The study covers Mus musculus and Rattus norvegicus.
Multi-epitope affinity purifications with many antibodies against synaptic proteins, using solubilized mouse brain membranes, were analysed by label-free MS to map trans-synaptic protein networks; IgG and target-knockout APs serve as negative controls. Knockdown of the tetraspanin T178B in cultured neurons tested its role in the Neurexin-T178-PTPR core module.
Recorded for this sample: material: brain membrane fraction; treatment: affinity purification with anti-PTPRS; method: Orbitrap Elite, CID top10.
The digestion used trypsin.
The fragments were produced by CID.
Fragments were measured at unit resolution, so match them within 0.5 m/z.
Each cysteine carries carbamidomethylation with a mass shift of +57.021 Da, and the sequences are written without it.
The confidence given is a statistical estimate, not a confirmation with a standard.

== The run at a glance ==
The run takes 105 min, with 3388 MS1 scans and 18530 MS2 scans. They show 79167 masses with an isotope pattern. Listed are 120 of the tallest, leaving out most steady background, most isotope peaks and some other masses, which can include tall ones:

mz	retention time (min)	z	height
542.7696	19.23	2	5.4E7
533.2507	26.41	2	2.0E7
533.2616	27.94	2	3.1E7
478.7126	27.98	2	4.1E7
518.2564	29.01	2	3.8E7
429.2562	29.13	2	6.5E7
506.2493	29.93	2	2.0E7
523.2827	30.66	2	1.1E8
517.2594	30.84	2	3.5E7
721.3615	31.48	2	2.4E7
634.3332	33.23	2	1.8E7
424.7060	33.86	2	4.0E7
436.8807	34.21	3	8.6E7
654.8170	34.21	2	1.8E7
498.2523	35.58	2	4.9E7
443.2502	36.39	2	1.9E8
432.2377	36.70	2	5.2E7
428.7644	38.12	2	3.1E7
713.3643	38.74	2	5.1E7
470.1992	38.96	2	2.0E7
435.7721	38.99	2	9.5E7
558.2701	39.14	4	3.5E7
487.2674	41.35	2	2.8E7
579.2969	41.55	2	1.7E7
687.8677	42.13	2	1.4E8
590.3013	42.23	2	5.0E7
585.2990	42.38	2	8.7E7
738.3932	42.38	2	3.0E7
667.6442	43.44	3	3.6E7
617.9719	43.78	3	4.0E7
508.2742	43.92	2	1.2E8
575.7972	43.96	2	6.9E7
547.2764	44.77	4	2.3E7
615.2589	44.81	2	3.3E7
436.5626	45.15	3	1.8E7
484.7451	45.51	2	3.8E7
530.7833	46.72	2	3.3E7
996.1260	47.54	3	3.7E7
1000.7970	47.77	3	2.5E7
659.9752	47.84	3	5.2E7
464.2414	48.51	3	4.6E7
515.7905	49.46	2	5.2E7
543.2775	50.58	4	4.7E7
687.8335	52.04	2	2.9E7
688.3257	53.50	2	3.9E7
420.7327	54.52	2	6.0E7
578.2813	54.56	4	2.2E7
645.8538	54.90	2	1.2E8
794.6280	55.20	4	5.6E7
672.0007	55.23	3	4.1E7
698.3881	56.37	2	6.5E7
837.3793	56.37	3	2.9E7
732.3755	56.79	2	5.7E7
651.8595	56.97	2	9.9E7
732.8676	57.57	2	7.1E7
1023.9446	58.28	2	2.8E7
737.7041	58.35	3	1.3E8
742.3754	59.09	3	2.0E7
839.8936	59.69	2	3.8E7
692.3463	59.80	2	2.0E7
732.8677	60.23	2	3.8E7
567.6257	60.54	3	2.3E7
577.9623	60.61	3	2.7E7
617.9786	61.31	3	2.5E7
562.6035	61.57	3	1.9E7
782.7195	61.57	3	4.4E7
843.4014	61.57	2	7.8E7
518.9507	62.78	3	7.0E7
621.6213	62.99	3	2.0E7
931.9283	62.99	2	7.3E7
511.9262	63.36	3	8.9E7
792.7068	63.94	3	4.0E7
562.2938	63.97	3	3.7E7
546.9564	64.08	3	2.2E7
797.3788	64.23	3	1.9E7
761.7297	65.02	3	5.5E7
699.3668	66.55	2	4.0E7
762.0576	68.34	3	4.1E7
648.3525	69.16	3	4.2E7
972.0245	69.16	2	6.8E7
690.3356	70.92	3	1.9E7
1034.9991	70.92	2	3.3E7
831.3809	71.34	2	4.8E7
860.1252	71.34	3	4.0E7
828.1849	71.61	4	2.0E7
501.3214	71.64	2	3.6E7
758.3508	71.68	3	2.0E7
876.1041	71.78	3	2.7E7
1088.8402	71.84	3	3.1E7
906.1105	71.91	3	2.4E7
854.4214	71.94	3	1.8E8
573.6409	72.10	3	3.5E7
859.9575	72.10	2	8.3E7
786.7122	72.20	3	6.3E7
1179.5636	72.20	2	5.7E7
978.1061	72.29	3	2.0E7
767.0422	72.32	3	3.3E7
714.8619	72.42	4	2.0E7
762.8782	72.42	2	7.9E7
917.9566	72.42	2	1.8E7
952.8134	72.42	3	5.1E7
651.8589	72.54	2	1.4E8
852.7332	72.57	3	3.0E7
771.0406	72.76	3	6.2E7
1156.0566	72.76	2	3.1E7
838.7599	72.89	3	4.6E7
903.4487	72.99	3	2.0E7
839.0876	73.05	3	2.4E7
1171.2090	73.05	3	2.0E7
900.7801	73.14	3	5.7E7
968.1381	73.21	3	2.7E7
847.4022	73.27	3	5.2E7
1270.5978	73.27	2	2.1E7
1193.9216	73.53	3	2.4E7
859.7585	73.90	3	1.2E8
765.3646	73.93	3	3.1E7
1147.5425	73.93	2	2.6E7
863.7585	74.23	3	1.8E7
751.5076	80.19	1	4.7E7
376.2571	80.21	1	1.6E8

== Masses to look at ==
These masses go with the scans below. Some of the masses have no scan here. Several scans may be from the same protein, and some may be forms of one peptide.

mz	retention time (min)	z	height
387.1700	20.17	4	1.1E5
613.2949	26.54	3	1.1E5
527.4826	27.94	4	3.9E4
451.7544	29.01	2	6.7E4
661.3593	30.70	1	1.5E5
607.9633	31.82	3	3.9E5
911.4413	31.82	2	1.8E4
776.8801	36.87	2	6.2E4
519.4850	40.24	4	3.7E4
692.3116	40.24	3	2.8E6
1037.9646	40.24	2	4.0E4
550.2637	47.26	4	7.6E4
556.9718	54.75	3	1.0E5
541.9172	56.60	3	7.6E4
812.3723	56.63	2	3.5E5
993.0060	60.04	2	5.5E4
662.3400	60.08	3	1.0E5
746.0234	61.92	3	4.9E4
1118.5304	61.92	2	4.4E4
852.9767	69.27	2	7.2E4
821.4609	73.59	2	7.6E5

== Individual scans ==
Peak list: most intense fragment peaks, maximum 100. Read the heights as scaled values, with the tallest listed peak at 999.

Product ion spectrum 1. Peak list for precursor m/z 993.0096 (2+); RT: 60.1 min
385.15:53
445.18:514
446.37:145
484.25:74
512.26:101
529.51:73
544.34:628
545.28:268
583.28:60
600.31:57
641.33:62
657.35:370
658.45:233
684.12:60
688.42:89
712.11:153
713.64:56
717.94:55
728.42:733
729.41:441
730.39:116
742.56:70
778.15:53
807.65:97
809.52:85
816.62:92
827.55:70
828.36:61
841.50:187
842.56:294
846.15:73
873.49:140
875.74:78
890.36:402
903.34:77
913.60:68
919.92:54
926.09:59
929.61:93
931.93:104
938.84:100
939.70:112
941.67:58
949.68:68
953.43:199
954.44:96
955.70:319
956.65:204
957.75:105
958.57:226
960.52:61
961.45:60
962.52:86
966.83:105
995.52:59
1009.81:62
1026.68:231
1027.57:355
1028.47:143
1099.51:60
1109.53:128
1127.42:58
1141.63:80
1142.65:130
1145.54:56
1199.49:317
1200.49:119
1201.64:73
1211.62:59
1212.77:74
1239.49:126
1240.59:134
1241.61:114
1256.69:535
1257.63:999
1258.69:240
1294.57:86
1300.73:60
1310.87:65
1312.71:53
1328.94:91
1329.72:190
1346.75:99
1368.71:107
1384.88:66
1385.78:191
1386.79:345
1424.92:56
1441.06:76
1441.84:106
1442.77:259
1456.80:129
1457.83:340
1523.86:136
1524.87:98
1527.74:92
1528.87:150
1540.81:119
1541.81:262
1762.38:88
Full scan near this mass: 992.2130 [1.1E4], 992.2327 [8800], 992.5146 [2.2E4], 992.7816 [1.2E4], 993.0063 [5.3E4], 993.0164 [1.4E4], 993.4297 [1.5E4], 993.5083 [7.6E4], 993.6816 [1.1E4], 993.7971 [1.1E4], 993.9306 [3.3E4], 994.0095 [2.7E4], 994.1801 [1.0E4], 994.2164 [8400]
Peaks accounted for: 445.18 = y(4); 446.37 = y(4) iso1; 512.26 = b(5)-NH3; 544.34 = y(5); 545.28 = y(5) iso1; 583.28 = b(6)-NH3; 600.31 = b(6); 657.35 = y(6); 728.42 = y(7); 841.50 = y(8); 958.57 = b(9); 1027.57 = y(10); 1028.47 = y(10) iso1; 1127.42 = b(11)-NH3; 1142.65 = y(11); 1240.59 = b(12)-NH3; 1241.61 = b(12)-NH3 iso1; 1256.69 = y(12); 1257.63 = b(12); 1258.69 = b(12) iso1; 1300.73 = a(13); 1368.71 = y(13)-NH3; 1385.78 = y(13); 1441.84 = b(14); 1456.80 = y(14); 1523.86 = b(15)-NH3; 1524.87 = b(15)-NH3 iso1; 1527.74 = y(15); 1540.81 = b(15)
Best hit: VLNMAAENDAN[Deamidated]IAIVGNVR
P(correct): 90%
Source protein: Neurexin-1 (Nrxn1, Q9CS84, Mus musculus)

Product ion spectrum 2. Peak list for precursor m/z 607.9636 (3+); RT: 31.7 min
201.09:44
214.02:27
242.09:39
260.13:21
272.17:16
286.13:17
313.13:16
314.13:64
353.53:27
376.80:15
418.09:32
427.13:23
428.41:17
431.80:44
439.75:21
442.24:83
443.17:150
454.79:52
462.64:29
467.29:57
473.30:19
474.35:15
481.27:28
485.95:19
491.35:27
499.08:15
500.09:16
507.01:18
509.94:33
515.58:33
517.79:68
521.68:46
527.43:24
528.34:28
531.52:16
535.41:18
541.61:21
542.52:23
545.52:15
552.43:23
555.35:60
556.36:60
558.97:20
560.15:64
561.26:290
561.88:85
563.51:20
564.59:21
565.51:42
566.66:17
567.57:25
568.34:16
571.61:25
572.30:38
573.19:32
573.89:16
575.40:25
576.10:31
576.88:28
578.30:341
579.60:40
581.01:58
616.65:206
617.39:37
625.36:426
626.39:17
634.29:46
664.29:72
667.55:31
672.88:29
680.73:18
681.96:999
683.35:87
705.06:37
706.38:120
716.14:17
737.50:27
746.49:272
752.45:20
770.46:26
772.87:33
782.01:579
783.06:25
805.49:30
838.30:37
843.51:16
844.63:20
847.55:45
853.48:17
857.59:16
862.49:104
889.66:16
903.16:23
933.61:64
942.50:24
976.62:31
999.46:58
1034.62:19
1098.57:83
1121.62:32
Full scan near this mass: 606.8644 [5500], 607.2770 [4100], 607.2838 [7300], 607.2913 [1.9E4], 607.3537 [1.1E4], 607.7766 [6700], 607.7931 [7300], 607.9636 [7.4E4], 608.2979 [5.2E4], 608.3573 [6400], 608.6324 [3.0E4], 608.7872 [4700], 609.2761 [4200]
Peaks accounted for: 242.09 = b(2)-H2O; 260.13 = b(2); 431.80 = y(8)^2; 442.24 = b(4)-H2O; 443.17 = b(4)-NH3; 467.29 = y(9)^2; 481.27 = y(4); 517.79 = y(10)^2; 561.26 = y(11)^2 or y(5)-NH3; 578.30 = y(5); 616.65 = y(12)-H2O^2 or y(12)-NH3^2; 625.36 = y(12)^2; 681.96 = y(13)^2; 683.35 = b(6)-H2O; 706.38 = y(6); 746.49 = y(14)^2; 782.01 = y(15)^2; 805.49 = y(7); 847.55 = y(16)^2; 862.49 = y(8); 933.61 = y(9); 1098.57 = b(11)-H2O; 1121.62 = y(11)
Best hit: QMAEIQSTAGVKPSCSK
P(correct): 99%
Source protein: Neurexin-1 (Nrxn1, Q9CS84, Mus musculus)

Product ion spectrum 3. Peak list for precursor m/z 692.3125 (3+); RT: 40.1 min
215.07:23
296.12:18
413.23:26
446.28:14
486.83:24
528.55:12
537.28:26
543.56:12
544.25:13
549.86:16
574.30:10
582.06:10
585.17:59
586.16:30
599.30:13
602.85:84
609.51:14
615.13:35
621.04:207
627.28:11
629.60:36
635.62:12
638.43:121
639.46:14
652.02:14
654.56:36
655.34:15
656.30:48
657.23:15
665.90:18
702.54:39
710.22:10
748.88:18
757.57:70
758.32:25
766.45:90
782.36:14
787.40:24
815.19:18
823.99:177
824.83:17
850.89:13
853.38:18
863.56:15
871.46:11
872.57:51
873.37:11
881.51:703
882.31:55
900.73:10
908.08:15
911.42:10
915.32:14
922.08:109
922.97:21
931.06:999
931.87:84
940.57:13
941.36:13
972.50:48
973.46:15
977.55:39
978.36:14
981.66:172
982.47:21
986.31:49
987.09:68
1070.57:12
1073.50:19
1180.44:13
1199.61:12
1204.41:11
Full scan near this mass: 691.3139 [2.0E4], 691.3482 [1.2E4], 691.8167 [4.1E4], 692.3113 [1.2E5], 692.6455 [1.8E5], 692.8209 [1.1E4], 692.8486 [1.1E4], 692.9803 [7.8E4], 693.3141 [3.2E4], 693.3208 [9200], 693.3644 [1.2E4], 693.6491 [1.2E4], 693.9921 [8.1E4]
Peaks accounted for: 215.07 = b(2); 413.23 = y(3); 486.83 = y(9)^2; 537.28 = y(10)^2; 585.17 = y(5); 586.16 = y(5) iso1; 602.85 = y(11)^2; 621.04 = y(17)^3; 638.43 = y(12)^2; 656.30 = y(6); 657.23 = y(6) iso1; 702.54 = y(13)^2; 757.57 = y(14)-H2O^2; 766.45 = y(14)^2; 787.40 = y(7); 823.99 = y(15)^2; 872.57 = y(16)-H2O^2; 881.51 = y(16)^2; 922.08 = y(17)-H2O^2; 931.06 = y(17)^2; 972.50 = y(9); 973.46 = y(9) iso1; 981.66 = y(18)^2
Best hit: LTVDDQQAMTGQMAGDHTR
P(correct): 99%
Source protein: Neurexin-1 (Nrxn1, Q9CS84, Mus musculus)

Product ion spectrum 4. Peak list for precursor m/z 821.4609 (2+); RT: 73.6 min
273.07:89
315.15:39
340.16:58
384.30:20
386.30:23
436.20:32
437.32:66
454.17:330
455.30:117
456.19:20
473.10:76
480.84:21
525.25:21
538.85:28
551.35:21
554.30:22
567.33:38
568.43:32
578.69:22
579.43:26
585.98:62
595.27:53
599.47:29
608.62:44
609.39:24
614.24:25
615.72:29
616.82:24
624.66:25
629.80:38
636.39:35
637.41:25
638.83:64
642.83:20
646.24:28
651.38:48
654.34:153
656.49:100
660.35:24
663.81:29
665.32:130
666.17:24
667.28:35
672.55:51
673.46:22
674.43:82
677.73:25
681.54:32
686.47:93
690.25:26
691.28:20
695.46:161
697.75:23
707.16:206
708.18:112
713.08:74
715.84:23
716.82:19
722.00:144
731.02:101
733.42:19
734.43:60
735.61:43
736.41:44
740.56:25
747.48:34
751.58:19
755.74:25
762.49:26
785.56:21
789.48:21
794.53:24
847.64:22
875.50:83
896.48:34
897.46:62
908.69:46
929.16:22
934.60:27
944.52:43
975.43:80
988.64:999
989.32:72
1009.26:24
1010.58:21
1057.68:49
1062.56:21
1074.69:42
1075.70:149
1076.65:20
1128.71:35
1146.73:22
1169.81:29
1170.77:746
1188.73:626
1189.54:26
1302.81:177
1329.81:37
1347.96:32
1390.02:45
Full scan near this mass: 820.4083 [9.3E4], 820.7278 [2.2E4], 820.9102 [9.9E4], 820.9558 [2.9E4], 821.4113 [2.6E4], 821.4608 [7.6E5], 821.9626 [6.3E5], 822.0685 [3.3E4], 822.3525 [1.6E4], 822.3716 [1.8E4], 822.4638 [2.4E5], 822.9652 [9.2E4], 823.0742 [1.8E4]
Peaks accounted for: 340.16 = y(3); 436.20 = y(4)-H2O; 437.32 = b(4)-H2O; 454.17 = y(4); 455.30 = b(4); 456.19 = b(4) iso1; 567.33 = y(5); 568.43 = b(5); 636.39 = y(6)-H2O; 654.34 = y(6); 686.47 = b(13)-H2O^2; 695.46 = b(13)^2; 722.00 = b(14)-H2O^2; 731.02 = b(14)^2; 875.50 = b(8); 975.43 = y(9); 988.64 = b(9); 1057.68 = b(10)-H2O; 1075.70 = b(10); 1076.65 = b(10) iso1; 1170.77 = b(11)-H2O; 1188.73 = b(11); 1189.54 = b(11) iso1; 1302.81 = b(12)
Best hit: ILDLLVHAISINSAY
P(correct): 99%
Source protein: Plasma membrane calcium-transporting ATPase 3 (Atp2b3, Q64568, Rattus norvegicus)

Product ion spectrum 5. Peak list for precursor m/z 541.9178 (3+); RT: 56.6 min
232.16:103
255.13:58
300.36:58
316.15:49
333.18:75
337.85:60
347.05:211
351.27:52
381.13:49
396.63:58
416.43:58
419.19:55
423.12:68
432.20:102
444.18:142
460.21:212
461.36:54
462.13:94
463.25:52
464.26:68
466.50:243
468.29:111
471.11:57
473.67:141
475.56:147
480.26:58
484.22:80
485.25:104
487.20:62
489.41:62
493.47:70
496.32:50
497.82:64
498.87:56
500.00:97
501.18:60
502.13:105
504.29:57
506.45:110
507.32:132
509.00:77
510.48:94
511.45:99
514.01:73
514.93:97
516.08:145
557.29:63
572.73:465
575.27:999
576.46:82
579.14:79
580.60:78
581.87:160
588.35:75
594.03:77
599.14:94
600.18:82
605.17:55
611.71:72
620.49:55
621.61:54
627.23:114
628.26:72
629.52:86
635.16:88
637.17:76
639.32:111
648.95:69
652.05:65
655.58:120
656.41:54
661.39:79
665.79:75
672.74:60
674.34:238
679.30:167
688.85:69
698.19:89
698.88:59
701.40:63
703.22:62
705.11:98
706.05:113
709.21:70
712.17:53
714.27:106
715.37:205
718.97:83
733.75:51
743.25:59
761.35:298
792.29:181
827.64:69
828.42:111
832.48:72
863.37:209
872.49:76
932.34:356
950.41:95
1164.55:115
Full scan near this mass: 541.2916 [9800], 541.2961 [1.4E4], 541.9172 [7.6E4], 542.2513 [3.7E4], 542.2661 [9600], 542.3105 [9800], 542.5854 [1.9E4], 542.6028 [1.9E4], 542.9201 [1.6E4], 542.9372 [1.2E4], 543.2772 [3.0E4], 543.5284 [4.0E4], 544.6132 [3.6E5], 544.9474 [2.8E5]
Peaks accounted for: 232.16 = y(2); 316.15 = b(3)-H2O; 347.05 = y(3); 396.63 = b(7)^2; 432.20 = b(8)^2; 444.18 = b(4)-H2O; 460.21 = y(4); 461.36 = y(4) iso1; 462.13 = b(4); 475.56 = b(9)^2; 557.29 = y(5)-H2O; 572.73 = y(11)-H2O^2; 575.27 = y(5); 576.46 = y(5) iso1; 581.87 = y(11)^2; 639.32 = b(12)^2; 674.34 = y(6); 679.30 = b(6); 761.35 = y(7); 792.29 = b(7); 832.48 = y(8); 863.37 = b(8); 932.34 = b(9)-H2O; 950.41 = b(9); 1164.55 = b(11)
Best hit: EGFQGCLASVDLN[Deamidated]GR
P(correct): 98%
Source protein: Neurexin-1 (Nrxn1, Q9CS84, Mus musculus)

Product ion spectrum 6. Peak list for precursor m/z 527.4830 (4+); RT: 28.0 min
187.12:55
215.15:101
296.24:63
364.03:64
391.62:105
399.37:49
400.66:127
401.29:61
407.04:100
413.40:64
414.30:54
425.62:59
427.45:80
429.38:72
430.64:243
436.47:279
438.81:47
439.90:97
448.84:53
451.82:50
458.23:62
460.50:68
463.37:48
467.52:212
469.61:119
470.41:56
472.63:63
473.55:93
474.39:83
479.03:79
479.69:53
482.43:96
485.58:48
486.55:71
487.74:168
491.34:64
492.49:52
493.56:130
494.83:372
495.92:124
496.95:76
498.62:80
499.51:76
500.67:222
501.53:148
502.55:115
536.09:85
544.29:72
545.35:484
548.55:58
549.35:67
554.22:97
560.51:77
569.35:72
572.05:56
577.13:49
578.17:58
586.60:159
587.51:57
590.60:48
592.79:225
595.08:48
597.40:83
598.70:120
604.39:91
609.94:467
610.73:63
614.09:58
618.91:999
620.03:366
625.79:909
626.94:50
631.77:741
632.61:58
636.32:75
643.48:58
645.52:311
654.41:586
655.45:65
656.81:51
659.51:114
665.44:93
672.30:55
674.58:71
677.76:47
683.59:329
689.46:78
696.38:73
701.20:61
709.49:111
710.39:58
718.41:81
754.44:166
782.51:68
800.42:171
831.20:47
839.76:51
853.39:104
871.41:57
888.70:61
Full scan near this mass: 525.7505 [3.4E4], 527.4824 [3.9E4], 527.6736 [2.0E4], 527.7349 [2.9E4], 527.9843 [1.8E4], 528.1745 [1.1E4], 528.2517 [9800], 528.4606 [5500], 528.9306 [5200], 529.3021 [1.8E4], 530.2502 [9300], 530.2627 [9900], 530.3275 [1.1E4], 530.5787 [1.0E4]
Against scan 3, this peptide measures about 31.99 Da heavier. Recurring here: scan 3's b(2). Shifted by that mass, divided by the ion's charge: that scan's y(11)^2 to 618.91, y(12)^2 to 654.41, y(13)^2 to 718.41, y(17)^3 to 631.77.
Peaks accounted for: 187.12 = a(2); 215.15 = b(2); 429.38 = b(4); 494.83 = y(9)^2; 544.29 = b(5); 545.35 = y(10)^2; 598.70 = y(16)^3; 618.91 = y(11)^2; 631.77 = y(17)^3; 654.41 = y(12)^2; 665.44 = y(18)^3; 672.30 = b(6); 709.49 = y(13)-H2O^2; 718.41 = y(13)^2; 800.42 = b(7); 853.39 = b(8)-H2O; 871.41 = b(8)
Best hit: LTVDDQQAM[Oxidation]TGQM[Oxidation]AGDHTR
P(correct): 99%
Source protein: Neurexin-1 (Nrxn1, Q9CS84, Mus musculus)

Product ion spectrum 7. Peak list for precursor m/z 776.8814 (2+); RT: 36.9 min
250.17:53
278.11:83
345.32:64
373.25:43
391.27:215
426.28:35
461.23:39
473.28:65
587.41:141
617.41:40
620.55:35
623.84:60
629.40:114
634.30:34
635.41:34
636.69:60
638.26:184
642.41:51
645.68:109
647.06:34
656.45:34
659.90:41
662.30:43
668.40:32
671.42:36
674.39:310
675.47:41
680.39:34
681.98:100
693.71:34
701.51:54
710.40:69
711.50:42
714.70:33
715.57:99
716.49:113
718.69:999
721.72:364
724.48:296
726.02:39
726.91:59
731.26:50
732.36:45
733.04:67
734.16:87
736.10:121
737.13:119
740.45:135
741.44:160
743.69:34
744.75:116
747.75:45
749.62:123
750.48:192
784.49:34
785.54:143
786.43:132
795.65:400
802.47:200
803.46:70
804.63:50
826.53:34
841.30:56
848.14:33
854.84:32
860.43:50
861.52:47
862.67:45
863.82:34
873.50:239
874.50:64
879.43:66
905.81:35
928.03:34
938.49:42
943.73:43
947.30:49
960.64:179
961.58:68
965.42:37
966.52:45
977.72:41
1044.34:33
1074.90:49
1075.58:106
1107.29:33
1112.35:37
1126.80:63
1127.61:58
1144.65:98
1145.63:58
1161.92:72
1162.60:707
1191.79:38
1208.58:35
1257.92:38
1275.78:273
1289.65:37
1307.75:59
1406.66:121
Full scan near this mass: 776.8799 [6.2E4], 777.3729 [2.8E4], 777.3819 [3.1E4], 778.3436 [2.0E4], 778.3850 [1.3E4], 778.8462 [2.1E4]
Peaks accounted for: 250.17 = a(2); 278.11 = b(2); 345.32 = y(3); 373.25 = b(3)-H2O; 391.27 = b(3); 461.23 = b(4)-NH3; 473.28 = y(5); 587.41 = y(6); 629.40 = y(13)-H2O^2; 638.26 = y(13)^2; 656.45 = y(7)-H2O; 662.30 = b(6)-H2O; 674.39 = y(7); 675.47 = y(7) iso1; 680.39 = b(6); 784.49 = y(8)-H2O; 785.54 = y(8)-NH3; 802.47 = y(8); 803.46 = y(8) iso1; 873.50 = y(9); 874.50 = y(9) iso1; 879.43 = b(8); 938.49 = a(9); 960.64 = y(10); 961.58 = y(10) iso1; 966.52 = b(9); 1075.58 = y(11); 1144.65 = y(12)-H2O; 1162.60 = y(12); 1208.58 = b(12); 1275.78 = y(13); 1289.65 = b(13)-H2O; 1307.75 = b(13); 1406.66 = b(14)
Best hit: NYISN[Deamidated]SAQSNGAVVK
P(correct): 90%
Alternatives: NYISNSAQ[Deamidated]SNGAVVK (5%)
Too few site-determining ions to place the modification firmly.
Source protein: Neurexin-1 (Nrxn1, Q9CS84, Mus musculus) (or a close relative)

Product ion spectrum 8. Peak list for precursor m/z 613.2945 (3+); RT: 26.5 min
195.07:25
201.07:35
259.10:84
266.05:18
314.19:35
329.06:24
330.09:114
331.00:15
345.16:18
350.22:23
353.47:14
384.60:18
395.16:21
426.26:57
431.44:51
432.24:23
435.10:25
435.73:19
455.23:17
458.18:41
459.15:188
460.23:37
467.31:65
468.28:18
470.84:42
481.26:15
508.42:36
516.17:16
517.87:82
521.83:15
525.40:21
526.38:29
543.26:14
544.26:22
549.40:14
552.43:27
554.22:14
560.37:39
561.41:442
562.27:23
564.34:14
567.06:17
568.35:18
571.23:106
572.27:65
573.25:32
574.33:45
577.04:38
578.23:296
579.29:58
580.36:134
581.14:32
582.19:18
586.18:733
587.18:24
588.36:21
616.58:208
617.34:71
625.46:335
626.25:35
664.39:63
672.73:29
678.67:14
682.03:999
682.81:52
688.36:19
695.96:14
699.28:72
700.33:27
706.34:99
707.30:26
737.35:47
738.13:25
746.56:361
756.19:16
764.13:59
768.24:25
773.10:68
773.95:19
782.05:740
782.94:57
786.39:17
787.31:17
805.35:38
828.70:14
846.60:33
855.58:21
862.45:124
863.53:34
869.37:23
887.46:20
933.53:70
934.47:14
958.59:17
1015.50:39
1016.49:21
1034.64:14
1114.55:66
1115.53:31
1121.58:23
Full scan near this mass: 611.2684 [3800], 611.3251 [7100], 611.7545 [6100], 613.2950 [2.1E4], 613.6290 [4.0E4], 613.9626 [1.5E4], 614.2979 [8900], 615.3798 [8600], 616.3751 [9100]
Compared with scan 2, this peptide measures about 15.99 Da heavier. The peaks in common include that scan's y(9), y(9)^2, y(10)^2, y(11), y(12)^2, y(13)^2, y(14)^2 and y(15)^2. Shifted by that mass, divided by the ion's charge: that scan's y(16)^2 to 855.58.
Peaks accounted for: 259.10 = b(2)-NH3; 330.09 = b(3)-NH3; 459.15 = b(4)-NH3; 460.23 = b(4)-NH3 iso1; 467.31 = y(9)^2; 517.87 = y(10)^2; 561.41 = y(11)^2; 571.23 = b(5)-H2O; 578.23 = y(5); 579.29 = y(5) iso1; 616.58 = y(12)-H2O^2; 625.46 = y(12)^2; 682.03 = y(13)^2; 699.28 = b(6)-H2O; 706.34 = y(6); 707.30 = y(6) iso1; 746.56 = y(14)^2; 782.05 = y(15)^2; 805.35 = y(7); 855.58 = y(16)^2; 862.45 = y(8); 863.53 = y(8) iso1; 933.53 = y(9); 934.47 = y(9) iso1; 1121.58 = y(11)
Best hit: QM[Oxidation]AEIQSTAGVKPSCSK
P(correct): 99%
Source protein: Neurexin-1 (Nrxn1, Q9CS84, Mus musculus)

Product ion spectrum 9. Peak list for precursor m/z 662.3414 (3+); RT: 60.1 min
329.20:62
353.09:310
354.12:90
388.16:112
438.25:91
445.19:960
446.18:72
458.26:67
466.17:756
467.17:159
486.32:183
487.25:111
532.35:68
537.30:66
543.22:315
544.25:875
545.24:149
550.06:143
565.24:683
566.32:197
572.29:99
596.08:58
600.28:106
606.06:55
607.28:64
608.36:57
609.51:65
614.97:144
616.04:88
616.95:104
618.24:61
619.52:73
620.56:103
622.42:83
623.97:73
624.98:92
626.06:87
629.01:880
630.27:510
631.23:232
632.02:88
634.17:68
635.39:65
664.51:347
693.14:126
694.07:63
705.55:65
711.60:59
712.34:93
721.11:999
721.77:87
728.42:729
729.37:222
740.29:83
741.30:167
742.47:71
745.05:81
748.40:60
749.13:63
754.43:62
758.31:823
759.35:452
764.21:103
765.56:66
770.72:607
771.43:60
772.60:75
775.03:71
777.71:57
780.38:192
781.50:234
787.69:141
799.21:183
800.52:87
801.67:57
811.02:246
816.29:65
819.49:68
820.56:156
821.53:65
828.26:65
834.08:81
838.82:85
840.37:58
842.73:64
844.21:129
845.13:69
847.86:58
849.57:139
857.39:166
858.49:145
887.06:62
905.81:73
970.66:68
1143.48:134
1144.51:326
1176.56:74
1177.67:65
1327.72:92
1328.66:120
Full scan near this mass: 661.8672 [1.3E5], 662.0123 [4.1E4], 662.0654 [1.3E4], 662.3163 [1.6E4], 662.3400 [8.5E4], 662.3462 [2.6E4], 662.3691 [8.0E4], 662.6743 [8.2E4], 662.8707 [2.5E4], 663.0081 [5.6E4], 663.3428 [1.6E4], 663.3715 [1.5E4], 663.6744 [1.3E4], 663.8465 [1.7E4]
The same neutral mass as scan 1, at another charge and at about the same time. A modification may sit on another residue here, which would move the fragments between the two sites. Shared peaks include scan 1's b(6), y(4), y(5) and y(7).
Peaks accounted for: 329.20 = y(6)^2; 388.16 = y(3); 445.19 = y(4); 446.18 = y(4) iso1; 458.26 = b(4); 544.25 = y(5); 545.24 = y(5) iso1; 572.29 = a(6); 600.28 = b(6); 629.01 = y(12)^2; 664.51 = b(13)^2; 712.34 = b(7)-NH3 or b(14)-H2O^2; 721.11 = b(14)^2; 728.42 = y(7); 770.72 = b(15)^2; 887.06 = y(17)^2; 1144.51 = b(11); 1328.66 = b(13)
Best hit: VLNMAAEN[Deamidated]DANIAIVGNVR
P(correct): 65%
Alternatives: VLNMAAENDAN[Deamidated]IAIVGNVR (25%)
Too few site-determining ions to place the modification firmly.
Source protein: Neurexin-1 (Nrxn1, Q9CS84, Mus musculus)

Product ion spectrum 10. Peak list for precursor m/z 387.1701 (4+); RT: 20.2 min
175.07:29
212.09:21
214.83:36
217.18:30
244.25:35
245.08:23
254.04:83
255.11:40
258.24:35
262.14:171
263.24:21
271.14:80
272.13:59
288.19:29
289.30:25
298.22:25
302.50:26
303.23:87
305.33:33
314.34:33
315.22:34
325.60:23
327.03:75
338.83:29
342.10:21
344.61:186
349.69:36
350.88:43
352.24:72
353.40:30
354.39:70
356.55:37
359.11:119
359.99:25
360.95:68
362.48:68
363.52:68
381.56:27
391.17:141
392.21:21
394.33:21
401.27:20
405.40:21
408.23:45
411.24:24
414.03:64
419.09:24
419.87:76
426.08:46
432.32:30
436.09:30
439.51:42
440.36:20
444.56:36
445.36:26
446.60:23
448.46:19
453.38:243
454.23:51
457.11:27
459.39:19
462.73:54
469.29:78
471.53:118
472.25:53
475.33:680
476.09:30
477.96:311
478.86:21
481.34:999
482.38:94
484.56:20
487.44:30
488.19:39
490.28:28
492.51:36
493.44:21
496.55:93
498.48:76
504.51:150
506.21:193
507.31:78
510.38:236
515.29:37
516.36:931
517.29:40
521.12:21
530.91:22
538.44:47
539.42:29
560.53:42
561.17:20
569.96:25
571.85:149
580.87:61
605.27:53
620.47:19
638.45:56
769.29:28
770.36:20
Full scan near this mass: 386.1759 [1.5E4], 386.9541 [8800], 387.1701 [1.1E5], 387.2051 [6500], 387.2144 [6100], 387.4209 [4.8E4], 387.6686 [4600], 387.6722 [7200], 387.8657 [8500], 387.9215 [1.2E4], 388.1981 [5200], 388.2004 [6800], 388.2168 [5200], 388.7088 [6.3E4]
Peaks accounted for: 175.07 = y(1); 254.04 = b(2)-NH3 or y(4)^2; 262.14 = y(2); 271.14 = b(2); 303.23 = y(5)^2; 344.61 = y(9)^3; 391.17 = y(3); 392.21 = y(3) iso1; 453.38 = y(7)^2; 471.53 = b(8)^2; 477.96 = y(12)^3; 506.21 = y(4); 507.31 = y(4) iso1; 515.29 = b(4); 516.36 = y(9)^2; 571.85 = y(10)-H2O^2; 605.27 = y(5)
Best hit: NRDEGS[Dehydrated]YHVDESR
P(correct): 80%
Source protein: Neurexin-1 (Nrxn1, Q9CS84, Mus musculus), if the peptide is right

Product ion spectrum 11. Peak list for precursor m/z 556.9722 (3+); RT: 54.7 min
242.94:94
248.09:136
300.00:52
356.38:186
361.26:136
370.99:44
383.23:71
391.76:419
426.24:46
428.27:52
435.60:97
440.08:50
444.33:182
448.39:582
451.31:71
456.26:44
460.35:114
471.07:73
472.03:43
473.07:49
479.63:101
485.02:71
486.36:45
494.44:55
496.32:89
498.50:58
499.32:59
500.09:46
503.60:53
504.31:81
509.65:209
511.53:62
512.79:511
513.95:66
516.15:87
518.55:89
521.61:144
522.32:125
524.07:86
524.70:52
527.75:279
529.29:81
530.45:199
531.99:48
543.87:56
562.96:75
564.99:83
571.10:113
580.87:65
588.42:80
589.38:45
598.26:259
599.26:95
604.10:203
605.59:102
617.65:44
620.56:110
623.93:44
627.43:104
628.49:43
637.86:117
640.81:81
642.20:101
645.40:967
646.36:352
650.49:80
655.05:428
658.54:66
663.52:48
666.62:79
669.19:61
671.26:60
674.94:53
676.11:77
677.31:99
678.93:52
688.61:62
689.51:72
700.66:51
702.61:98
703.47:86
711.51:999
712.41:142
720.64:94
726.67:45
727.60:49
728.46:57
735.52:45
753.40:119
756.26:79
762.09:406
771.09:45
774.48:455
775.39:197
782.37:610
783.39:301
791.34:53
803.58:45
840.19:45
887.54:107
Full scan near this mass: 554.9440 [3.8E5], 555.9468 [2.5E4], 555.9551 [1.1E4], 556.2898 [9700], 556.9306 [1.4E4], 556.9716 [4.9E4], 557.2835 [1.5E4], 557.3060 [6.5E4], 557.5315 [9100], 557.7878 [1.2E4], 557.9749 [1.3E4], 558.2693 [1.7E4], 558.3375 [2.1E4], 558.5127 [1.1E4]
Peaks accounted for: 248.09 = y(2); 356.38 = b(6)^2; 361.26 = y(3); 391.76 = b(7)^2; 444.33 = y(8)^2; 448.39 = b(8)^2; 451.31 = b(4); 460.35 = y(4); 512.79 = b(9)^2; 588.42 = y(5); 598.26 = b(5); 599.26 = b(5) iso1; 605.59 = b(11)^2; 627.43 = y(6)-H2O; 628.49 = y(6)-H2O iso1; 645.40 = y(6); 646.36 = y(6) iso1; 655.05 = b(12)^2; 711.51 = b(13)^2; 762.09 = b(14)^2; 774.48 = y(7); 775.39 = y(7) iso1; 782.37 = b(7); 783.39 = b(7) iso1; 887.54 = y(8)
Best hit: HNQAFLALEGQVITK
P(correct): 99%
Source protein: Teneurin-2 (Tenm2, Q9WTS5, Mus musculus)

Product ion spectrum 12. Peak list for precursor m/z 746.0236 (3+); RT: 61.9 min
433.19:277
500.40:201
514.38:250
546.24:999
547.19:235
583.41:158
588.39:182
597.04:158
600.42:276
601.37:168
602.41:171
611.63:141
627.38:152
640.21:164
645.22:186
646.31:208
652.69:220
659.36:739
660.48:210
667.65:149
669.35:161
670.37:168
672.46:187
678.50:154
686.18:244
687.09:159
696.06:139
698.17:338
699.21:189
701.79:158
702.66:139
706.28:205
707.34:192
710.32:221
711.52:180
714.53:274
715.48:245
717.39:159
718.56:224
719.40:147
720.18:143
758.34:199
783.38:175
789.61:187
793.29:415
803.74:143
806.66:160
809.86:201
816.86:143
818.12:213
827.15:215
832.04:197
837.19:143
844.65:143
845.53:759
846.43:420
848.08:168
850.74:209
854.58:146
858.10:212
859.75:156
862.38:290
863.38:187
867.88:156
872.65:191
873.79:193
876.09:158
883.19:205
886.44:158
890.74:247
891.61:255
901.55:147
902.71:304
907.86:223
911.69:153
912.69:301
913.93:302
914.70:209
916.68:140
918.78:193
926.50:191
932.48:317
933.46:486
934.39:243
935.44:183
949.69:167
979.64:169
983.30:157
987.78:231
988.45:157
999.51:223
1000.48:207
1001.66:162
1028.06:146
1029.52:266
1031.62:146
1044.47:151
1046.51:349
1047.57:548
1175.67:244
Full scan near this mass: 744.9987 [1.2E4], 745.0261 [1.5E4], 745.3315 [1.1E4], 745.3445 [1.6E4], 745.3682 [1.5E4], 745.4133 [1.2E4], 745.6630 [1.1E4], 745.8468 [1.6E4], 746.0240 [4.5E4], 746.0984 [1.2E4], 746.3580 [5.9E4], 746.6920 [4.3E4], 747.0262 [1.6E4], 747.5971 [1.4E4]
Peaks accounted for: 433.19 = y(4); 546.24 = y(5); 547.19 = y(5) iso1; 588.39 = b(11)^2; 659.36 = y(6); 660.48 = y(6) iso1; 845.53 = y(8); 846.43 = y(8) iso1; 862.38 = b(8); 863.38 = b(8) iso1; 902.71 = b(17)^2; 932.48 = y(9); 933.46 = b(9); 934.39 = b(9) iso1; 1046.51 = b(10)
Best hit: FNVGTDDIAIEESN[Deamidated]AIINDGK
P(correct): 90%
Source protein: Neurexin-1 (Nrxn1, Q9CS84, Mus musculus)

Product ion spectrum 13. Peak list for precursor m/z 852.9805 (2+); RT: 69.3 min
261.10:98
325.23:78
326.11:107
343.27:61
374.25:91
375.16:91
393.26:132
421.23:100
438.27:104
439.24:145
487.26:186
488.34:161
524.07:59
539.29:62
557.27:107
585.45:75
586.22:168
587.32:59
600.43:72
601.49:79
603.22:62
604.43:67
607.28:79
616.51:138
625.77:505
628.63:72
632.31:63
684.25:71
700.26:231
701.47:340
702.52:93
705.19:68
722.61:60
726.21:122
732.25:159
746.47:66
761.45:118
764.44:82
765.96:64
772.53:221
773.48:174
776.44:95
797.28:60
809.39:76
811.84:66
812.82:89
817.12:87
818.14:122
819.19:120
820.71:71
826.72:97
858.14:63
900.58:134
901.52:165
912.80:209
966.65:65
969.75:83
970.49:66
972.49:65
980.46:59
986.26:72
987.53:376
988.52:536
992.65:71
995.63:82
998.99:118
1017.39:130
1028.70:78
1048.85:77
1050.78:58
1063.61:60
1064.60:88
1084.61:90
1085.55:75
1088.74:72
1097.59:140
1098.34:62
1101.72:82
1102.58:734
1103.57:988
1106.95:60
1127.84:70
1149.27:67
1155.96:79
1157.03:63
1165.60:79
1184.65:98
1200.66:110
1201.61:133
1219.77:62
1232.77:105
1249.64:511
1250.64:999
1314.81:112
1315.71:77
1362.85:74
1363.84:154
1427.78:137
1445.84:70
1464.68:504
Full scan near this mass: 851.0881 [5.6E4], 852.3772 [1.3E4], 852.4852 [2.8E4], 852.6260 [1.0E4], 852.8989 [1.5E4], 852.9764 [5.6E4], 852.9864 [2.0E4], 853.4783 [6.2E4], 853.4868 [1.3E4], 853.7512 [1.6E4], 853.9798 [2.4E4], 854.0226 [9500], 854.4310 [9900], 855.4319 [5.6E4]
Peaks accounted for: 261.10 = y(3); 325.23 = b(3)-H2O; 326.11 = b(3)-NH3; 343.27 = b(3); 374.25 = y(4); 438.27 = b(4)-H2O; 439.24 = b(4)-NH3; 487.26 = y(5); 585.45 = b(5)-H2O; 586.22 = b(5)-NH3; 587.32 = b(5)-NH3 iso1; 600.43 = y(6); 603.22 = b(5); 616.51 = y(12)-H2O^2; 625.77 = y(12)^2; 700.26 = b(6)-NH3; 701.47 = y(7); 702.52 = y(7) iso1; 772.53 = y(8); 776.44 = a(7); 901.52 = y(9); 970.49 = y(10)-H2O; 987.53 = b(9)-NH3; 988.52 = y(10); 1084.61 = y(11)-H2O; 1102.58 = y(11); 1200.66 = b(11)-H2O; 1201.61 = b(11)-NH3; 1249.64 = y(12); 1362.85 = y(13); 1427.78 = b(13)-NH3; 1445.84 = y(14)-H2O
Best hit: QLTIFNSQ[Deamidated]ATIIIGGK
P(correct): 75%
Alternatives: QLTIFN[Deamidated]SQATIIIGGK (20%)
Too few site-determining ions to place the modification firmly.
Source protein: Neurexin-1 (Nrxn1, Q9CS84, Mus musculus)

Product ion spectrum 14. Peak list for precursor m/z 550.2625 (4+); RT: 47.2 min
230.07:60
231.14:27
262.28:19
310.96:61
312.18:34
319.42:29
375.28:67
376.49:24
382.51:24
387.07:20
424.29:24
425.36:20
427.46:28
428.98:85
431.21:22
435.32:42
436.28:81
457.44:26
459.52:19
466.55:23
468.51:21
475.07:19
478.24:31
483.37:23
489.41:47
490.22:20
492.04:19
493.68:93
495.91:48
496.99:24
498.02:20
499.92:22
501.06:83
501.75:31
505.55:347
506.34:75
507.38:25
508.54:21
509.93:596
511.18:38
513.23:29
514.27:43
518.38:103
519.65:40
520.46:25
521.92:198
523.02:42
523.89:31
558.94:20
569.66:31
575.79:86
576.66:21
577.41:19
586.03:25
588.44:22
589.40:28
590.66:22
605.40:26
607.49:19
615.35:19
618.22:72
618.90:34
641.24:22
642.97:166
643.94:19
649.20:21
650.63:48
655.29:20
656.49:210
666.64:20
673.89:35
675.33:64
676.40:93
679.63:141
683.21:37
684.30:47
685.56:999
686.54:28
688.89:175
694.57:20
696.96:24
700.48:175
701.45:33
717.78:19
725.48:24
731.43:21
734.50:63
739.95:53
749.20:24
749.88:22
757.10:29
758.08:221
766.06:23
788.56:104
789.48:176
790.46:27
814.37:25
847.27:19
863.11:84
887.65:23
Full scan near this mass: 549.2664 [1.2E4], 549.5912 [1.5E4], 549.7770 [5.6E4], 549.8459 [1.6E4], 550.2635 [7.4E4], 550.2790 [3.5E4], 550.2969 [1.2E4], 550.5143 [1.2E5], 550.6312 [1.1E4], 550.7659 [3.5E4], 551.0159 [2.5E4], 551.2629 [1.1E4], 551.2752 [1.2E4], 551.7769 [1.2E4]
Peaks accounted for: 375.28 = y(3); 428.98 = y(7)^2 or y(10)^3; 505.55 = y(12)^3 or b(10)-H2O^2; 521.92 = y(8)^2; 575.79 = y(14)^3; 605.40 = y(5); 642.97 = y(10)^2; 656.49 = y(16)^3 or a(7); 684.30 = b(7); 685.56 = y(17)^3; 700.48 = y(11)^2; 758.08 = y(12)^2; 788.56 = b(14)-H2O^2; 863.11 = y(14)^2
Best hit: GSSNKPLN[Deamidated]DNQWHNVMISR
P(correct): 30%
Alternatives: GSSNKPLNDNQ[Deamidated]WHNVMISR (25%); GSSNKPLNDNQWHN[Deamidated]VMISR (20%); GSSNKPLNDN[Deamidated]QWHNVMISR (15%)
Too few site-determining ions to place the modification firmly.
Source protein: Neurexin-1 (Nrxn1, Q9CS84, Mus musculus)

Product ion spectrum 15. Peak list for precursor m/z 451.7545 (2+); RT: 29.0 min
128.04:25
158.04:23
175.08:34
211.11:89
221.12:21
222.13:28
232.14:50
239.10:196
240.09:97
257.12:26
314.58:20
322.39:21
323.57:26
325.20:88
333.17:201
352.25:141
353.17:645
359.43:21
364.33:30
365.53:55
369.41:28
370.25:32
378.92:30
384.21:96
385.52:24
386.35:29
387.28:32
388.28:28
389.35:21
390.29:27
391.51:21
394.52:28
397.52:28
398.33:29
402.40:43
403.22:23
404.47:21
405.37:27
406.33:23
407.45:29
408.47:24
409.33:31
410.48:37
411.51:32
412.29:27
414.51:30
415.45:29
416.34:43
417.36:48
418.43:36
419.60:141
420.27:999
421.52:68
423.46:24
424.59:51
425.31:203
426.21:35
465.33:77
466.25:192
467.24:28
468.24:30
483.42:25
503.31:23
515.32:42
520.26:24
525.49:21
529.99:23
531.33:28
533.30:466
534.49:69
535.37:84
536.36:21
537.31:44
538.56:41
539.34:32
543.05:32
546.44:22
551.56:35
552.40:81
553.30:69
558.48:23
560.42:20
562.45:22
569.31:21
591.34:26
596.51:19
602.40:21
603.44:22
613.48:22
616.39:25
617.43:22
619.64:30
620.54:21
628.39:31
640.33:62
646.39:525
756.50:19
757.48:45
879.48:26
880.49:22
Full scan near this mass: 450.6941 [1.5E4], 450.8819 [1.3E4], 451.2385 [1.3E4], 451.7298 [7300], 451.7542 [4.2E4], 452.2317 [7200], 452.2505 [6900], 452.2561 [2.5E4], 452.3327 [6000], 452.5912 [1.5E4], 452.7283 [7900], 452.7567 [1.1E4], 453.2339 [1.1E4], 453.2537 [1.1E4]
Peaks accounted for: 158.04 = y(1)-NH3; 175.08 = y(1); 211.11 = y(4)^2; 232.14 = y(2); 239.10 = b(2)-H2O; 257.12 = b(2); 333.17 = y(3); 352.25 = b(3)-H2O; 353.17 = b(3)-NH3; 370.25 = b(3); 420.27 = y(4); 465.33 = b(4)-H2O; 466.25 = b(4)-NH3; 467.24 = b(4)-NH3 iso1; 515.32 = y(5)-H2O; 533.30 = y(5); 534.49 = y(5) iso1; 552.40 = b(5)-H2O; 628.39 = y(6)-H2O; 646.39 = y(6); 756.50 = y(7)-H2O
Best hit: QQLLSTGR
P(correct): 99%
Source protein: Teneurin-2 (Tenm2, Q9WTS5, Mus musculus)

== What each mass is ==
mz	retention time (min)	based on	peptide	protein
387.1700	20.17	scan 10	NRDEGS[Dehydrated]YHVDESR (uncertain)	Nrxn1, if the peptide is right
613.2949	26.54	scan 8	QM[Oxidation]AEIQSTAGVKPSCSK	Nrxn1
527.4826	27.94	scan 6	LTVDDQQAM[Oxidation]TGQM[Oxidation]AGDHTR	Nrxn1
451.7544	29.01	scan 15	QQLLSTGR	Tenm2
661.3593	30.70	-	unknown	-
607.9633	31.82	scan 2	QMAEIQSTAGVKPSCSK	Nrxn1
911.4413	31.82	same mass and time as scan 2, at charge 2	QMAEIQSTAGVKPSCSK	Nrxn1
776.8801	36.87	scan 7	NYISN[Deamidated]SAQSNGAVVK (site uncertain)	Nrxn1 (or a close relative)
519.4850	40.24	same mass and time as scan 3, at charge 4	LTVDDQQAMTGQMAGDHTR	Nrxn1
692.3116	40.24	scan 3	LTVDDQQAMTGQMAGDHTR	Nrxn1
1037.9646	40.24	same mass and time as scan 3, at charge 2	LTVDDQQAMTGQMAGDHTR	Nrxn1
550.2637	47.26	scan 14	GSSNKPLN[Deamidated]DNQWHNVMISR (site uncertain)	Nrxn1
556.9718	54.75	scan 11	HNQAFLALEGQVITK	Tenm2
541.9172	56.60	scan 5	EGFQGCLASVDLN[Deamidated]GR	Nrxn1
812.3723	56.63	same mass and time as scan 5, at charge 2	EGFQGCLASVDLN[Deamidated]GR	Nrxn1
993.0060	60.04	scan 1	VLNMAAENDAN[Deamidated]IAIVGNVR	Nrxn1
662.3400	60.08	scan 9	VLNMAAEN[Deamidated]DANIAIVGNVR (site uncertain)	Nrxn1
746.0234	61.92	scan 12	FNVGTDDIAIEESN[Deamidated]AIINDGK	Nrxn1
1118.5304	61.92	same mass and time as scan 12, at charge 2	FNVGTDDIAIEESN[Deamidated]AIINDGK	Nrxn1
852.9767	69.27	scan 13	QLTIFNSQ[Deamidated]ATIIIGGK (site uncertain)	Nrxn1
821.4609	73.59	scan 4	ILDLLVHAISINSAY	Atp2b3

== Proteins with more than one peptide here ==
- Scans 1, 2, 3, 5, 6, 7, 8, 9, 12, 13 and 14: 8 peptides of Neurexin-1 (Nrxn1, Q9CS84, Mus musculus). These scans cover residues 665-681, 830-848, 984-1002, 1054-1068, 1198-1218, 1279-1294, 1314-1332 and 1477-1491 of its 1514 residues. 1 of the peptides could also come from a close relative. Scan 10 may belong here too.
- Scans 11 and 15: 2 peptides of Teneurin-2 (Tenm2, Q9WTS5, Mus musculus). These scans cover residues 2523-2537 and 2721-2728 of its 2764 residues.